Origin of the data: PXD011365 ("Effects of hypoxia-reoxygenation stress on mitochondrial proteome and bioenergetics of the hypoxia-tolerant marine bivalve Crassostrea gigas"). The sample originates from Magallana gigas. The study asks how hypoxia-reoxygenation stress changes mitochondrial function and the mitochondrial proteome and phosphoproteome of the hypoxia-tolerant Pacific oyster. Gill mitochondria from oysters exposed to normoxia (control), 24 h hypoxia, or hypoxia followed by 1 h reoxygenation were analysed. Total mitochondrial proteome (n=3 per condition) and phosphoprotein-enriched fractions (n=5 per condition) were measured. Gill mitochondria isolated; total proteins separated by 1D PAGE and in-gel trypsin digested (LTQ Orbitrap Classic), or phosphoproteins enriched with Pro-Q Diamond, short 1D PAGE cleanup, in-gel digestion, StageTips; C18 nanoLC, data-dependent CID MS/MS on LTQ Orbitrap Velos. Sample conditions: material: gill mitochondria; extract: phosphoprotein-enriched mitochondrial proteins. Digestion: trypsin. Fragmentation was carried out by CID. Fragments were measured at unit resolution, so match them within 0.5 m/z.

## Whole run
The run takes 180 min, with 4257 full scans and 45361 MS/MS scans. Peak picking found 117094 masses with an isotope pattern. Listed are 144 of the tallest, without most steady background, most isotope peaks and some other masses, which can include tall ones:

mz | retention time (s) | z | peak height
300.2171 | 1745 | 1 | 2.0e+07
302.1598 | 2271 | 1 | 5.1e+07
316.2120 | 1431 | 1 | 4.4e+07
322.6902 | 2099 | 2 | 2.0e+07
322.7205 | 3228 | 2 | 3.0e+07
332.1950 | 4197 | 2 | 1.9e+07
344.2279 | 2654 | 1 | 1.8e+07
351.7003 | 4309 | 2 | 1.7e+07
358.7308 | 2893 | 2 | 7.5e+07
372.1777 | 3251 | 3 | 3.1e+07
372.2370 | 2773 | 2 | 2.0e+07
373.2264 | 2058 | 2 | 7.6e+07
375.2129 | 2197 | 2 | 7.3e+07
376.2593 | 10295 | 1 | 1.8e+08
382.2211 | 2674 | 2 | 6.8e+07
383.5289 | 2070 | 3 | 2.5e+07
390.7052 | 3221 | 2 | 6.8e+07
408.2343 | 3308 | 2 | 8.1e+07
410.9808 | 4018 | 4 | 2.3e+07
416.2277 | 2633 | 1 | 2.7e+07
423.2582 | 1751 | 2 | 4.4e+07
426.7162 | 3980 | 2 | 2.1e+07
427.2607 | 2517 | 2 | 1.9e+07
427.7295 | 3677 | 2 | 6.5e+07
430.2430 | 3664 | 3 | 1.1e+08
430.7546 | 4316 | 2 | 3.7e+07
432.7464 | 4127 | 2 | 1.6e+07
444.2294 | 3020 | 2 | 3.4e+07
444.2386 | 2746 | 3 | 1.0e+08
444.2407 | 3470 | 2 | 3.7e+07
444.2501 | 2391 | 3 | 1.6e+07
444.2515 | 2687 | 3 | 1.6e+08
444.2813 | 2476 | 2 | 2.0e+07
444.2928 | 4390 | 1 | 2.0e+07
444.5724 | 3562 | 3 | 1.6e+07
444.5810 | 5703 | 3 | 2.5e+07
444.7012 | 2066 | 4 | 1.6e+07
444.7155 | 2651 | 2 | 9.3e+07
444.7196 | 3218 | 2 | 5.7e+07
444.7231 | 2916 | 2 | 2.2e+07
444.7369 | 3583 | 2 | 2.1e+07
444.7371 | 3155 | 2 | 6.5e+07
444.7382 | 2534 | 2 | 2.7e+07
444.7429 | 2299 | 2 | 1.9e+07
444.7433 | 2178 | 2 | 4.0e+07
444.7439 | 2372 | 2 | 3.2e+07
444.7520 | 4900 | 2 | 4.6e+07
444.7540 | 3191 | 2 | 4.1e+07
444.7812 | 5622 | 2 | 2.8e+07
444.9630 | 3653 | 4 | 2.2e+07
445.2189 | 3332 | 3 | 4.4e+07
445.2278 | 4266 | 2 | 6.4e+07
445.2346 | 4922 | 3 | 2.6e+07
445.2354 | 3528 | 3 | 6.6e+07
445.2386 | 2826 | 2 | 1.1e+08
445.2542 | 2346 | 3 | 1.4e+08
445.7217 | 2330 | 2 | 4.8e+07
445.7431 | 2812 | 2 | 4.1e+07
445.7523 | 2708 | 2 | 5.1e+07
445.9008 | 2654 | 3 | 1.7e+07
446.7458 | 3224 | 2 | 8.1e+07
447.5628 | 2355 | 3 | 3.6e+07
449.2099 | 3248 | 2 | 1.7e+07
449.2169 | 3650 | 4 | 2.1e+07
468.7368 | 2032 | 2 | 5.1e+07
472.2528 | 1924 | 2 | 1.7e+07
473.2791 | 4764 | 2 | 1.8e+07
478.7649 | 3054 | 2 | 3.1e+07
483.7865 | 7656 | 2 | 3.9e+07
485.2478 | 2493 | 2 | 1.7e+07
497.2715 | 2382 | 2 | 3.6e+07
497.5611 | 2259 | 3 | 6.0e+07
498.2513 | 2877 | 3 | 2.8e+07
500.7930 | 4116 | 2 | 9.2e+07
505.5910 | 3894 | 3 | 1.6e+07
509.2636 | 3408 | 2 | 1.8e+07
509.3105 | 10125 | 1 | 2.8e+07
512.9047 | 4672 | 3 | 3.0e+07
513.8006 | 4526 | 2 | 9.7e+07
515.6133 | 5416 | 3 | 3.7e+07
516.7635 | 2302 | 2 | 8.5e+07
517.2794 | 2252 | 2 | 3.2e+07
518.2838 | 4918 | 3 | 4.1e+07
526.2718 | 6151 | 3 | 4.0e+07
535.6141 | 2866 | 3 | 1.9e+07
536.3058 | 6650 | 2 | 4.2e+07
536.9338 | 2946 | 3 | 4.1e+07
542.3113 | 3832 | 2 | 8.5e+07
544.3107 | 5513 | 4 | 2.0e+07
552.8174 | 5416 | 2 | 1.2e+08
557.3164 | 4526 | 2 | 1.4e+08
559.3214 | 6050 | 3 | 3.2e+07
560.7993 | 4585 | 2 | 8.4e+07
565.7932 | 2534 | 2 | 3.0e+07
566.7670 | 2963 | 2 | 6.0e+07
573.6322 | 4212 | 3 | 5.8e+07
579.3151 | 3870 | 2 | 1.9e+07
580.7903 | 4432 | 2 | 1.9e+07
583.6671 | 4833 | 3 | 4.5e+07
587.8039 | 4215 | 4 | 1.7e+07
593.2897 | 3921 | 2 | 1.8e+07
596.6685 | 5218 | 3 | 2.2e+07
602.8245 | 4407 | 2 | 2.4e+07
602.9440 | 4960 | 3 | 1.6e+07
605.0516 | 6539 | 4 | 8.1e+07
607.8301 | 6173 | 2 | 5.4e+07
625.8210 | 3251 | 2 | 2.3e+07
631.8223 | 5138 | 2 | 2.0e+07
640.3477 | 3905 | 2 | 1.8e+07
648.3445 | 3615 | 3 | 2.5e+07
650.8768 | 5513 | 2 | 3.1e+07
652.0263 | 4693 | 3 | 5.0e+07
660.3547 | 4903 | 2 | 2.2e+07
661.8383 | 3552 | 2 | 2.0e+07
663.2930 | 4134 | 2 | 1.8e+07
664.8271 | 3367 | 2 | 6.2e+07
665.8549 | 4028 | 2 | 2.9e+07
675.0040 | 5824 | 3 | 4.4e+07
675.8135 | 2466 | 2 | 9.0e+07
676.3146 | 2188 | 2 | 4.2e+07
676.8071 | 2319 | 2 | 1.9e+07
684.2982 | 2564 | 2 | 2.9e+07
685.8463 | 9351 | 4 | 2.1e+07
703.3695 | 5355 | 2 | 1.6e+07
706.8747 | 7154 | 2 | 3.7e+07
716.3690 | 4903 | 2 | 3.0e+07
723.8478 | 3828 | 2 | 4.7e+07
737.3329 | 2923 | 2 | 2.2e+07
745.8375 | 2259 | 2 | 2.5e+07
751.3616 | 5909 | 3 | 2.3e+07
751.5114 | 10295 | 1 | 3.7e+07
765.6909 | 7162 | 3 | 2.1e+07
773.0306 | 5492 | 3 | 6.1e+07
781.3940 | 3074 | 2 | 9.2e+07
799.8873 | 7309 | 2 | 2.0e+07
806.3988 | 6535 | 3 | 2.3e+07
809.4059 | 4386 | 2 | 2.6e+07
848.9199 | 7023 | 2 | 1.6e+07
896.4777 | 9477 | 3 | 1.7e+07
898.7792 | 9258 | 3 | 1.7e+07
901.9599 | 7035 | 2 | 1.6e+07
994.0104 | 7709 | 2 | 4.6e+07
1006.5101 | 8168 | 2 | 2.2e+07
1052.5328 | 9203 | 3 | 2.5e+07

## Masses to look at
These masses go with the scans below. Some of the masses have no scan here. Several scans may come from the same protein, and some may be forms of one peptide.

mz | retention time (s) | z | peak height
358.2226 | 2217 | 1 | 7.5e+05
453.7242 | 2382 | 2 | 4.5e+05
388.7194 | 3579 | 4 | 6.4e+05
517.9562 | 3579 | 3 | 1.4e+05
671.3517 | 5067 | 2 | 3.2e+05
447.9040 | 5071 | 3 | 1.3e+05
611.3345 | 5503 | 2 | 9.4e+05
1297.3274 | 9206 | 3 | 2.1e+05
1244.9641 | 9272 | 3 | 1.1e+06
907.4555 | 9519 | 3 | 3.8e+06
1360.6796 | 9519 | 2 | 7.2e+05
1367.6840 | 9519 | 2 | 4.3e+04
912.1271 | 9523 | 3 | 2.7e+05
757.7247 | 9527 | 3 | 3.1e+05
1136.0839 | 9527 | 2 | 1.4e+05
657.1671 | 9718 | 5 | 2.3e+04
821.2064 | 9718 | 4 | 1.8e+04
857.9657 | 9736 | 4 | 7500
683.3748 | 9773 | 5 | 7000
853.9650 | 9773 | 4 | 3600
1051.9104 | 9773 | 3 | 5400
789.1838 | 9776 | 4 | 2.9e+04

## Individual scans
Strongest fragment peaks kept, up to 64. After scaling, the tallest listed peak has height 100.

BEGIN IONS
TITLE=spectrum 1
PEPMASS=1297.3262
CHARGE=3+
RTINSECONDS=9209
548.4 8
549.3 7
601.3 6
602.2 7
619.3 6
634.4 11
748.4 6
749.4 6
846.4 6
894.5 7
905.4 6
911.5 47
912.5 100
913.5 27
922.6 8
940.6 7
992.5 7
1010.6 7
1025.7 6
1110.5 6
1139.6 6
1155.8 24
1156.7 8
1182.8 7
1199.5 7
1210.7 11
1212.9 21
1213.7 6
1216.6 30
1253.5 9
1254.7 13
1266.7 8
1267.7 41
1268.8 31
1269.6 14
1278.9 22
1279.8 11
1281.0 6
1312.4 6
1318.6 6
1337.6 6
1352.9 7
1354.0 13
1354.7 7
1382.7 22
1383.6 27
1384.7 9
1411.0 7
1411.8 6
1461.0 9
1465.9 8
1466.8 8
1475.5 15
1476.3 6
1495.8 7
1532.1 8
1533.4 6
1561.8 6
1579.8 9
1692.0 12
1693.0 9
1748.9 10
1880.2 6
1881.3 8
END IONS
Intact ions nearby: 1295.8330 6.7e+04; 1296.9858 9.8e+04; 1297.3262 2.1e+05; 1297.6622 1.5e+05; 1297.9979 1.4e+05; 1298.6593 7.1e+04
Interpreted peaks: 905.4 y8, 992.5 y9, 1210.7 y11, 1267.7 y12, 634.4 y12++, 1382.7 y13, 1495.8 y14, 748.4 y14++, 1692.0 y16, 1748.9 y17, 1155.8 y22++, 1212.9 y23++, 1318.6 y25++, 1354.0 y26++, 1411.0 y27++, 1475.5 y28++, 1532.1 y29++, 1216.6 y34+++, 1182.8 b10, 1352.9 b12, 1465.9 b13, 1579.8 b14, 1383.6 b26++, 922.6 b8-H2O, 1561.8 b14-H2O, 912.5 a8, 1268.8 y12 iso1, 1466.8 b13 iso1, 1693.0 y16 iso1
What it could be:
1. ELPDEDKIELAVINPAYVMGPVIN[Deamidated]GSMSTSSEVVKR with an M+1 precursor	fairly high
From: NAD-dependent epimerase/dehydratase domain-containing protein (A0A8W8IFN0, Magallana gigas)

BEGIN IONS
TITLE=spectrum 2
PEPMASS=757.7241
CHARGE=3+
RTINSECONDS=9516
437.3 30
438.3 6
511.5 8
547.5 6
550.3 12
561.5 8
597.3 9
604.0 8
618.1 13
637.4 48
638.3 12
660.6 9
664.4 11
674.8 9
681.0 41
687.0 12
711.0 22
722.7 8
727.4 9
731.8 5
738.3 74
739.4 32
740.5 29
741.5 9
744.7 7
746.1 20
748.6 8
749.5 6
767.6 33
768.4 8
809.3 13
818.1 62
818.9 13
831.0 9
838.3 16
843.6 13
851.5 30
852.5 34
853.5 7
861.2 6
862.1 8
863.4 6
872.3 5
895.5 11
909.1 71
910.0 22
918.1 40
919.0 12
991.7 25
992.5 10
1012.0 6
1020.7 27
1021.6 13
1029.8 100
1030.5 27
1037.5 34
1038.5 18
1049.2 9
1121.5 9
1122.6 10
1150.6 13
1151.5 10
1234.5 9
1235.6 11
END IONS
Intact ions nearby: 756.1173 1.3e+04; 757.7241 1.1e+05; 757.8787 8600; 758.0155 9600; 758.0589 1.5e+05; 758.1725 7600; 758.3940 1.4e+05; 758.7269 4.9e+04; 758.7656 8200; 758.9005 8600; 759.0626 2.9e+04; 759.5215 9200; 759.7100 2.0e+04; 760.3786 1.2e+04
Interpreted peaks: 437.3 y3, 550.3 y4, 637.4 y5, 738.3 y6, 851.5 y7, 1037.5 y8, 1150.6 y9, 681.0 y11++, 838.3 y14++, 895.5 y15++, 1029.8 y18++, 597.3 b6, 1121.5 b11, 561.5 b11++, 1234.5 b12, 618.1 b12++, 711.0 b13++, 767.6 b14++, 818.1 b15++, 918.1 b17++, 991.7 b18++, 1049.2 b19++, 852.5 b16-H2O++, 909.1 b17-H2O++, 438.3 y3 iso1, 638.3 y5 iso1, 739.4 y6 iso1, 1038.5 y8 iso1, 1151.5 y9 iso1
What it could be:
1. NVPTANC[Carbamidomethyl]PGPILWLTSLFDR	high
From: NAD-dependent epimerase/dehydratase domain-containing protein (A0A8W8IFN0, Magallana gigas)

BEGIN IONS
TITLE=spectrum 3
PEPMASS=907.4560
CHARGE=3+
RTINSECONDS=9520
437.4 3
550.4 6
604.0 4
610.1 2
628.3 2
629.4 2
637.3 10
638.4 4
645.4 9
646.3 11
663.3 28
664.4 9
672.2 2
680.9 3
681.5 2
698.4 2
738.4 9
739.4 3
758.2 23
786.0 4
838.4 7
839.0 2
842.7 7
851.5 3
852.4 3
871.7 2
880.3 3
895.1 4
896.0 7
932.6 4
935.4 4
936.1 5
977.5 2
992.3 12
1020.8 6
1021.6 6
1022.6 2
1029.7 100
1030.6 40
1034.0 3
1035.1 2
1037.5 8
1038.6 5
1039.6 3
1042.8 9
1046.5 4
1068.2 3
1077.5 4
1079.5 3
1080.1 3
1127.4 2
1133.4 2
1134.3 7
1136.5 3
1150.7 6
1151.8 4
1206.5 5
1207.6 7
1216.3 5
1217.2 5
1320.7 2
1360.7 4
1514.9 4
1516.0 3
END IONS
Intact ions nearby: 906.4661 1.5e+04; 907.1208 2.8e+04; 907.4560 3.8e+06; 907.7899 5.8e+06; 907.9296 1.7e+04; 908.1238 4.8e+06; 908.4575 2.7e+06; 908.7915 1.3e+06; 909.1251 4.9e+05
Compared with scan 2, the neutral mass is about 449.20 Da heavier. Shared peaks include that scan's y4, y5, y6, y7, y8, y9, y15++ and y18++. Moved by the same mass, divided by the ion's charge: scan 2's b6 to 1046.5 (b10 here), b11++ to 786.0 (b15++ here), b13++ to 935.4 (b17++ here), b14++ to 992.3 (b18++ here), b15++ to 1042.8 (b19++ here).
Interpreted peaks: 550.4 y4, 637.3 y5, 738.4 y6, 851.5 y7, 1037.5 y8, 1150.7 y9, 1514.9 y13, 758.2 y13++, 895.1 y15++, 1029.7 y18++, 663.3 b6, 932.6 b9, 1046.5 b10, 1206.5 b11, 786.0 b15++, 935.4 b17++, 992.3 b18++, 1042.8 b19++, 1216.3 b22++, 645.4 b6-H2O, 646.3 b6-NH3, 638.4 y5 iso1, 664.4 b6 iso1, 739.4 y6 iso1, 1038.6 y8 iso1, 1151.8 y9 iso1, 1516.0 y13 iso1
What it could be:
1. TQGYNVPTANC[Carbamidomethyl]PGPILWLTSLFDR	high
From: NAD-dependent epimerase/dehydratase domain-containing protein (A0A8W8IFN0, Magallana gigas)

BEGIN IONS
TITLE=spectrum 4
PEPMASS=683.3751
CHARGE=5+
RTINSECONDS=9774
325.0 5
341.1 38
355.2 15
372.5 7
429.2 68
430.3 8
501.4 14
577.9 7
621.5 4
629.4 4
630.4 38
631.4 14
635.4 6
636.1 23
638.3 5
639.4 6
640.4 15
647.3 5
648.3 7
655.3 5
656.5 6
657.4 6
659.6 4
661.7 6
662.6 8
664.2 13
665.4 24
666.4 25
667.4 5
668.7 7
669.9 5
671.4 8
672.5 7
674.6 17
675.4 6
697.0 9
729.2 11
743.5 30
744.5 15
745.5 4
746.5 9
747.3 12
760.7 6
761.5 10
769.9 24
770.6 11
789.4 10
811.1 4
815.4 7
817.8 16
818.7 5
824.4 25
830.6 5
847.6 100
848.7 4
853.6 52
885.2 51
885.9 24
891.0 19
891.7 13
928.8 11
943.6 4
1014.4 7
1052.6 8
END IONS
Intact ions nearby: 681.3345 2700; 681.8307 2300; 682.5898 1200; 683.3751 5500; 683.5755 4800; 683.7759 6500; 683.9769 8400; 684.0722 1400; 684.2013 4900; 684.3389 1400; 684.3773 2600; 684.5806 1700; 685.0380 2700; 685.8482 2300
Interpreted peaks: 501.4 y5, 630.4 y6, 743.5 y7, 372.5 y7++, 429.2 y8++, 943.6 y9, 746.5 b19+++, 769.9 b20+++, 891.0 b23+++, 928.8 b24+++, 631.4 y6 iso1, 744.5 y7 iso1
What it could be:
1. MKDVLQITPHEIKDTLIEMAYSLIEAGLIK	fairly high
From: NAD-dependent epimerase/dehydratase domain-containing protein (A0A8W8IFN0, Magallana gigas)

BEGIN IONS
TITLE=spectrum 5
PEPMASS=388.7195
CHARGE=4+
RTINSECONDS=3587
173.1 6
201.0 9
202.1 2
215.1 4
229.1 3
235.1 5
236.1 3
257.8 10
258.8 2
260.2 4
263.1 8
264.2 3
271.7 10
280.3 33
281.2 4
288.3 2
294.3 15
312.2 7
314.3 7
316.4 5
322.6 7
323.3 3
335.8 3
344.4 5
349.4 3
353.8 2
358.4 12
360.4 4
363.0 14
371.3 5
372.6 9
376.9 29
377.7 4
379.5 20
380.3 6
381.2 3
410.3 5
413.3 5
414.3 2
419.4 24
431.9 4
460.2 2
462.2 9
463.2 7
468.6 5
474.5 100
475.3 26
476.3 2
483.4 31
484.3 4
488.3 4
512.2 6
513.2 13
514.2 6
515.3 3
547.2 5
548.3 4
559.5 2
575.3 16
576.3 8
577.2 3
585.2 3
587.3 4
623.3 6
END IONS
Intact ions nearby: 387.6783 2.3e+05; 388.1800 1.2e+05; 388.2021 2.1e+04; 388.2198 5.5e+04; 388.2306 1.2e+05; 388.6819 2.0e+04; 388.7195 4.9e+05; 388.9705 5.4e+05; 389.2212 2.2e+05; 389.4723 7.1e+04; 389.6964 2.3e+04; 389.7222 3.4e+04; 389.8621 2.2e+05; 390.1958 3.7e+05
Interpreted peaks: 623.3 y5, 363.0 y6++, 419.4 y7++, 280.3 y7+++, 483.4 y8++, 587.3 b5, 294.3 b5++, 358.4 b6++, 474.5 y12+++ or y8-H2O++
What it could be:
1. MKDVLQITPHEIK	high
From: NAD-dependent epimerase/dehydratase domain-containing protein (A0A8W8IFN0, Magallana gigas)

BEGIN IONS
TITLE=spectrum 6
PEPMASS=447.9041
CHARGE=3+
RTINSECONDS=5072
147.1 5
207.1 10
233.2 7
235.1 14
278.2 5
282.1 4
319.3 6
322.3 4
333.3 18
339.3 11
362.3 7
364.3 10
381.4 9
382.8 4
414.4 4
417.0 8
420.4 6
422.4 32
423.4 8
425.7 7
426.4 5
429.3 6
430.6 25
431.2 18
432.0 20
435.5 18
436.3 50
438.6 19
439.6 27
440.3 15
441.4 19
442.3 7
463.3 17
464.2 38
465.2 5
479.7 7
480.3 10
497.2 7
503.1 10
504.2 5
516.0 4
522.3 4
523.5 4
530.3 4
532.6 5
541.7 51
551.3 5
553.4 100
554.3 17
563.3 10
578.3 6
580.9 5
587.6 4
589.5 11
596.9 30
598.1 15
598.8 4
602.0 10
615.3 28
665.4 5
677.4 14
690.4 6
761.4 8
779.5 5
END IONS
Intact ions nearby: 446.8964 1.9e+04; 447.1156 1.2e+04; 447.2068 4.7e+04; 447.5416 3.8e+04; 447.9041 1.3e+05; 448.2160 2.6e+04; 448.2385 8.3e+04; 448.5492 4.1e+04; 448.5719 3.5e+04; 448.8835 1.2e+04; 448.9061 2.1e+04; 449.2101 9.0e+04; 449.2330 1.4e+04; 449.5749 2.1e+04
Interpreted peaks: 147.1 y1, 278.2 y2, 464.2 y3, 563.3 y4, 677.4 y5, 339.3 y5++, 382.8 y6++, 364.3 b3, 463.3 b4, 578.3 b5, 665.4 b6, 333.3 b6++, 779.5 b7, 381.4 b7-H2O++, 589.5 b10-H2O++, 465.2 y3 iso1
What it could be:
1. HLIVN[Deamidated]SNVWMK	high
From: NAD-dependent epimerase/dehydratase domain-containing protein (A0A8W8IFN0, Magallana gigas)

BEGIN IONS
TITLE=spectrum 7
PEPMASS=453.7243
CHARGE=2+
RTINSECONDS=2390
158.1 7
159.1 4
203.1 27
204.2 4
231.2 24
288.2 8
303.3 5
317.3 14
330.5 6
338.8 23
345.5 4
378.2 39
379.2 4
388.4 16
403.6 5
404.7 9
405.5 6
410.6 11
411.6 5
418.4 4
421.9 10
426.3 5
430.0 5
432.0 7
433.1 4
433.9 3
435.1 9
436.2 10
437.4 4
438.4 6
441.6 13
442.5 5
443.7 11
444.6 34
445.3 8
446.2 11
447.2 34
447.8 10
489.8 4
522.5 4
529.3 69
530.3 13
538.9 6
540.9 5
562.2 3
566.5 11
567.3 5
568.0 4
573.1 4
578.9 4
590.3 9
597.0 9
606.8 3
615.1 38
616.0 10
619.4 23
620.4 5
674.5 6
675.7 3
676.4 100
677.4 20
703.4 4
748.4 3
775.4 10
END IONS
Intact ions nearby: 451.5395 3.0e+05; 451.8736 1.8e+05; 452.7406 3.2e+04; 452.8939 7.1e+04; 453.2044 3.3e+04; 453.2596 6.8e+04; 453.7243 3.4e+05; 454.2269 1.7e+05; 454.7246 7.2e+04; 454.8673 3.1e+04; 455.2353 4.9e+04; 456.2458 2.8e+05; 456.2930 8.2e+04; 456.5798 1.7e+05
Interpreted peaks: 204.2 y2, 317.3 y3, 529.3 y5, 676.4 y6, 338.8 y6++, 775.4 y7, 388.4 y7++, 231.2 b2, 378.2 b3, 590.3 b5, 703.4 b6, 203.1 a2, 562.2 a5, 444.6 precursor-H2O++, 379.2 b3 iso1, 530.3 y5 iso1, 677.4 y6 iso1
What it could be:
1. MVM[Oxidation]PDIGK	high
From: NAD-dependent epimerase/dehydratase domain-containing protein (A0A8W8IFN0, Magallana gigas)

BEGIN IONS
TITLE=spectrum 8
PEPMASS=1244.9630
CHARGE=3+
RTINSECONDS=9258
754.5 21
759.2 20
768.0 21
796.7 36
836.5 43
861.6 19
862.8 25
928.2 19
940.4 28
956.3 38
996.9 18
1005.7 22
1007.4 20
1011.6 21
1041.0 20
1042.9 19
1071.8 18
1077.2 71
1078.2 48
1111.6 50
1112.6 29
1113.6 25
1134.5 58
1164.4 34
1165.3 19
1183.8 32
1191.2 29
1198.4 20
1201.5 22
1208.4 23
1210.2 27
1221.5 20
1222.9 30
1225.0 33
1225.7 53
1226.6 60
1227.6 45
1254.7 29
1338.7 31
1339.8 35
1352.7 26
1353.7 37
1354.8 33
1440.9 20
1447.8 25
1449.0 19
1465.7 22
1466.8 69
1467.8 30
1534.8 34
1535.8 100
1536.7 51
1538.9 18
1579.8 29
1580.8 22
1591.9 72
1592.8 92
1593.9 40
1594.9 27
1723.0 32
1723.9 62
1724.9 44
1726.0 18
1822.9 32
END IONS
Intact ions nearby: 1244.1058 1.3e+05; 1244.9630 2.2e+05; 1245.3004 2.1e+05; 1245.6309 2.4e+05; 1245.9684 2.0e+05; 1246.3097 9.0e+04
Interpreted peaks: 836.5 y8, 1111.6 y11, 1226.6 y12, 1339.8 y13, 1535.8 y15, 1592.8 y16, 1723.9 y17, 862.8 y17++, 1822.9 y18, 1134.5 y22++, 1191.2 y23++, 1164.4 y33+++, 940.4 b8, 1352.7 b12, 1465.7 b13, 1579.8 b14, 956.3 b17++, 1005.7 b18++, 1447.8 b13-H2O, 1112.6 y11 iso1, 1227.6 y12 iso1, 1449.0 b13-H2O iso1, 1536.7 y15 iso1, 1580.8 b14 iso1, 1593.9 y16 iso1, 1724.9 y17 iso1
What it could be:
1. ELPDEDKIELAVINPAYVMGPVIN[Deamidated]GSMSTSSEVVK	very low
2. ELPDEDKIELAVINPAYVMGPVINGSMSTSSEVVK with an M+1 precursor	very low
3. ELPDEDKIELAVIN[Deamidated]PAYVMGPVINGSMSTSSEVVK	very low
From: NAD-dependent epimerase/dehydratase domain-containing protein (A0A8W8IFN0, Magallana gigas)

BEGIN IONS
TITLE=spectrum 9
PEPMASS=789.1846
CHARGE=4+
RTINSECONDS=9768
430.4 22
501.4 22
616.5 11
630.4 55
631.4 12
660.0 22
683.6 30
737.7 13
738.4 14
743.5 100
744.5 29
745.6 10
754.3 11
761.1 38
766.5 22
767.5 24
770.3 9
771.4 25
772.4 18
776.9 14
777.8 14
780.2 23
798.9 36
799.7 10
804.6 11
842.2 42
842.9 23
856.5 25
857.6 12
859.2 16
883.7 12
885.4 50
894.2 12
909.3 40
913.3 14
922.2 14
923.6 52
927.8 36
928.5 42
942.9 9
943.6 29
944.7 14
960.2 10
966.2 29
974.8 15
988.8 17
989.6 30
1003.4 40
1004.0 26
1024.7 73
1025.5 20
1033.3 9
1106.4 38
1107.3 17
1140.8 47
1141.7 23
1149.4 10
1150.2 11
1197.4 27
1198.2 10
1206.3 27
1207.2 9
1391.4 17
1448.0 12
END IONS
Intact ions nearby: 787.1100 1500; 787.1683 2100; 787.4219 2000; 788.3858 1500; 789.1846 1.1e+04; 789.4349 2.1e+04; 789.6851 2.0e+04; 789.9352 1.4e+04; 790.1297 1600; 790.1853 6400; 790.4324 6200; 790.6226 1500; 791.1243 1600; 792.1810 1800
Compared with scan 4, this peptide measures about 259.13 Da lighter. The peaks in common include that scan's y5, y6, y7 and y9. Moved by the same mass, divided by the ion's charge: scan 4's b19+++ to 660.0 (b17+++ here), b24+++ to 842.2 (b22+++ here).
Interpreted peaks: 430.4 y4, 501.4 y5, 630.4 y6, 743.5 y7, 856.5 y8, 943.6 y9, 767.5 b7, 859.2 b15++, 923.6 b16++, 660.0 b17+++, 1024.7 b18++, 1106.4 b19++, 1206.3 b21++, 842.2 b22+++, 885.4 b23+++, 1391.4 b25++, 927.8 b25+++, 1448.0 b26++, 1003.4 b27+++, 1140.8 b20-H2O++, 631.4 y6 iso1, 744.5 y7 iso1, 857.6 y8 iso1, 944.7 y9 iso1
What it could be:
1. DVLQITPHEIKDTLIEMAYSLIEAGLIK	high
From: NAD-dependent epimerase/dehydratase domain-containing protein (A0A8W8IFN0, Magallana gigas)

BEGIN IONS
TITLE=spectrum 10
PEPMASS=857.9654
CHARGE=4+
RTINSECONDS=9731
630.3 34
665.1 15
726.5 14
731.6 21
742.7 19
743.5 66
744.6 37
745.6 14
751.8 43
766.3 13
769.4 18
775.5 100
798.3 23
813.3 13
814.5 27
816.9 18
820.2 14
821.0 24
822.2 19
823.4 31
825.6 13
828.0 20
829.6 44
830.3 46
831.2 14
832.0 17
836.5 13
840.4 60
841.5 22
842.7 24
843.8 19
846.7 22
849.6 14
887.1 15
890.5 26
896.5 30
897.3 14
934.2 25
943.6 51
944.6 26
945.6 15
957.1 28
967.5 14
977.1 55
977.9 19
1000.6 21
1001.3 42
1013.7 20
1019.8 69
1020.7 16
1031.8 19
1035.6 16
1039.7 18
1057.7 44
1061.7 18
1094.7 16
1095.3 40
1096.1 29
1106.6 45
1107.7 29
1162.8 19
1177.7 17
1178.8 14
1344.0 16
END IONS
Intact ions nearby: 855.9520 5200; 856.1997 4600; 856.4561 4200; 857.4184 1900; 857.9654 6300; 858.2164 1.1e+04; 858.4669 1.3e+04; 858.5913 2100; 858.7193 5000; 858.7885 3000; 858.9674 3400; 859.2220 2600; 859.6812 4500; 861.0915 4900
Compared with scan 4, this peptide measures about 15.99 Da heavier. Recurring here: that scan's y6, y7 and y9.
Interpreted peaks: 630.3 y6, 743.5 y7, 943.6 y9, 1106.6 y10, 1177.7 y11, 829.6 b21+++, 1344.0 b23++, 977.1 b25+++, 1019.8 b27+++, 744.6 y7 iso1, 944.6 y9 iso1, 1107.7 y10 iso1, 1178.8 y11 iso1
What it could be:
1. M[Oxidation]KDVLQITPHEIKDTLIEMAYSLIEAGLIK	medium
2. MKDVLQITPHEIKDTLIEM[Oxidation]AYSLIEAGLIK	very low
The peaks do not settle the modification site.
From: NAD-dependent epimerase/dehydratase domain-containing protein (A0A8W8IFN0, Magallana gigas)

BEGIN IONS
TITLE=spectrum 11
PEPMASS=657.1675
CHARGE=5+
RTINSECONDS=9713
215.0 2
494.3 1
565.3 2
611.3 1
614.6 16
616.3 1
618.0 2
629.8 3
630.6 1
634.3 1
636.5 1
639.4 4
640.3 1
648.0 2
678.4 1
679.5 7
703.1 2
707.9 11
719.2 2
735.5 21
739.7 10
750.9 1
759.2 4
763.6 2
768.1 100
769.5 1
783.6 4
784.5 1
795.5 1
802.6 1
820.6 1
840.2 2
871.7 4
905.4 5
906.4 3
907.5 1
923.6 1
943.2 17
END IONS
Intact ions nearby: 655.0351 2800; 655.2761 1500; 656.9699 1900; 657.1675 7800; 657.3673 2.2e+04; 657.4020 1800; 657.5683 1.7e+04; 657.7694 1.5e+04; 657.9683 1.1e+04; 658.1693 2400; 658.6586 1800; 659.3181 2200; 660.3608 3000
Interpreted peaks: 871.7 y8, 618.0 y11++, 719.2 y13++, 783.6 y14++, 905.4 y24+++, 943.2 y25+++
What it could be:
1. DVLQITPHEIKDTLIEMAYSLIEAGLIKK	fairly high
From: NAD-dependent epimerase/dehydratase domain-containing protein (A0A8W8IFN0, Magallana gigas)

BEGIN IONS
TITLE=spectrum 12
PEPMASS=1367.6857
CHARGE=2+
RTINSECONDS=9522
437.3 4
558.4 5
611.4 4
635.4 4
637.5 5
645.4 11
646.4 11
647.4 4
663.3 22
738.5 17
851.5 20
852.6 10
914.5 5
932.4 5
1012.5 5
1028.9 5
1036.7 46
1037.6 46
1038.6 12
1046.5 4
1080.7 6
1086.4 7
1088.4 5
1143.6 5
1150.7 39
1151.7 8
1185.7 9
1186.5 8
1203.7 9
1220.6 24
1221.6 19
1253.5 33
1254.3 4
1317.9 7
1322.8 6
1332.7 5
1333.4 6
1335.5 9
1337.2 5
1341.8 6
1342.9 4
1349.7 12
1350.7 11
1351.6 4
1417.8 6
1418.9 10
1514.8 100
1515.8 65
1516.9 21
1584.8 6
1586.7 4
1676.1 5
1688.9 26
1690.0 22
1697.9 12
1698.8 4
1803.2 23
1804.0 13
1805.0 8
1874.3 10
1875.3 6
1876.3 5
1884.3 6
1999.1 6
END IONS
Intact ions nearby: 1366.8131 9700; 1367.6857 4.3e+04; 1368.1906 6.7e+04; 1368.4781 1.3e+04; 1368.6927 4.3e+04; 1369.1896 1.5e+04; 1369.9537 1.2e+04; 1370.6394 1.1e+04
Against scan 3, this peptide measures about 14.01 Da heavier. Recurring here: scan 3's b9, b10, y5, y6, y7, y8, y9 and y13. Shifted by that mass, divided by the ion's charge: that scan's b11 to 1220.6, y18++ to 1036.7.
Interpreted peaks: 437.3 y3, 637.5 y5, 738.5 y6, 851.5 y7, 1037.6 y8, 1150.7 y9, 1417.8 y12, 1514.8 y13, 1688.9 y14, 1036.7 y18++, 1086.4 y19++, 1253.5 y22++, 663.3 b6, 932.4 b9, 1046.5 b10, 1220.6 b11, 1584.8 b15, 1697.9 b16, 645.4 b6-H2O, 646.4 b6-NH3, 914.5 b9-H2O, 1203.7 b11-NH3, 635.4 a6, 647.4 b6-NH3 iso1, 852.6 y7 iso1, 1038.6 y8 iso1, 1151.7 y9 iso1, 1221.6 b11 iso1, 1515.8 y13 iso1, 1690.0 y14 iso1, 1698.8 b16 iso1
What it could be:
1. TQGYNVPTANC[Propionamide]PGPILWLTSLFDR	fairly high
From: NAD-dependent epimerase/dehydratase domain-containing protein (A0A8W8IFN0, Magallana gigas)

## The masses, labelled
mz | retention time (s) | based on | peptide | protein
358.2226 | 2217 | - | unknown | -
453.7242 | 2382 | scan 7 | MVM[Oxidation]PDIGK | NAD-dependent epimerase/dehydratase domain-containing protein (A0A8W8IFN0)
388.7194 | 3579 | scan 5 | MKDVLQITPHEIK | NAD-dependent epimerase/dehydratase domain-containing protein (A0A8W8IFN0)
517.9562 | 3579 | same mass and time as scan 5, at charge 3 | MKDVLQITPHEIK | NAD-dependent epimerase/dehydratase domain-containing protein (A0A8W8IFN0)
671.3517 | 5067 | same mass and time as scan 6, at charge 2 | HLIVN[Deamidated]SNVWMK | NAD-dependent epimerase/dehydratase domain-containing protein (A0A8W8IFN0)
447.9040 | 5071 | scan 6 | HLIVN[Deamidated]SNVWMK | NAD-dependent epimerase/dehydratase domain-containing protein (A0A8W8IFN0)
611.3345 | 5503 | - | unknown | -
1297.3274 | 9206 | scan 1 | ELPDEDKIELAVINPAYVMGPVIN[Deamidated]GSMSTSSEVVKR with an M+1 precursor | NAD-dependent epimerase/dehydratase domain-containing protein (A0A8W8IFN0)
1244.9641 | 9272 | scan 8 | ELPDEDKIELAVINPAYVMGPVIN[Deamidated]GSMSTSSEVVK (modification uncertain) | NAD-dependent epimerase/dehydratase domain-containing protein (A0A8W8IFN0)
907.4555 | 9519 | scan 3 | TQGYNVPTANC[Carbamidomethyl]PGPILWLTSLFDR | NAD-dependent epimerase/dehydratase domain-containing protein (A0A8W8IFN0)
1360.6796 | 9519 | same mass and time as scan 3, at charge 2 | TQGYNVPTANC[Carbamidomethyl]PGPILWLTSLFDR | NAD-dependent epimerase/dehydratase domain-containing protein (A0A8W8IFN0)
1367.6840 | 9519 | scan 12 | TQGYNVPTANC[Propionamide]PGPILWLTSLFDR | NAD-dependent epimerase/dehydratase domain-containing protein (A0A8W8IFN0)
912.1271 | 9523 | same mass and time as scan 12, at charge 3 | TQGYNVPTANC[Propionamide]PGPILWLTSLFDR | NAD-dependent epimerase/dehydratase domain-containing protein (A0A8W8IFN0)
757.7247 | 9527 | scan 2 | NVPTANC[Carbamidomethyl]PGPILWLTSLFDR | NAD-dependent epimerase/dehydratase domain-containing protein (A0A8W8IFN0)
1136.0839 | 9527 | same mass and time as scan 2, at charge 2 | NVPTANC[Carbamidomethyl]PGPILWLTSLFDR | NAD-dependent epimerase/dehydratase domain-containing protein (A0A8W8IFN0)
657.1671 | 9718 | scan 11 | DVLQITPHEIKDTLIEMAYSLIEAGLIKK | NAD-dependent epimerase/dehydratase domain-containing protein (A0A8W8IFN0)
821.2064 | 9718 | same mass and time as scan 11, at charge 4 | DVLQITPHEIKDTLIEMAYSLIEAGLIKK | NAD-dependent epimerase/dehydratase domain-containing protein (A0A8W8IFN0)
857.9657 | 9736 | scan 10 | M[Oxidation]KDVLQITPHEIKDTLIEMAYSLIEAGLIK (site uncertain) | NAD-dependent epimerase/dehydratase domain-containing protein (A0A8W8IFN0)
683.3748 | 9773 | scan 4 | MKDVLQITPHEIKDTLIEMAYSLIEAGLIK | NAD-dependent epimerase/dehydratase domain-containing protein (A0A8W8IFN0)
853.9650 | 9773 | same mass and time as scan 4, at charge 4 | MKDVLQITPHEIKDTLIEMAYSLIEAGLIK | NAD-dependent epimerase/dehydratase domain-containing protein (A0A8W8IFN0)
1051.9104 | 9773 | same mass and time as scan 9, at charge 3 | DVLQITPHEIKDTLIEMAYSLIEAGLIK | NAD-dependent epimerase/dehydratase domain-containing protein (A0A8W8IFN0)
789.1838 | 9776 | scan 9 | DVLQITPHEIKDTLIEMAYSLIEAGLIK | NAD-dependent epimerase/dehydratase domain-containing protein (A0A8W8IFN0)

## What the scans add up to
- Scans 1, 2, 3, 4, 5, 6, 7, 8, 9, 10, 11 and 12: 10 peptides of NAD-dependent epimerase/dehydratase domain-containing protein (A0A8W8IFN0, Magallana gigas). These scans cover residues 282-317, 357-367, 379-402, 406-413 and 422-452 of its 550 residues.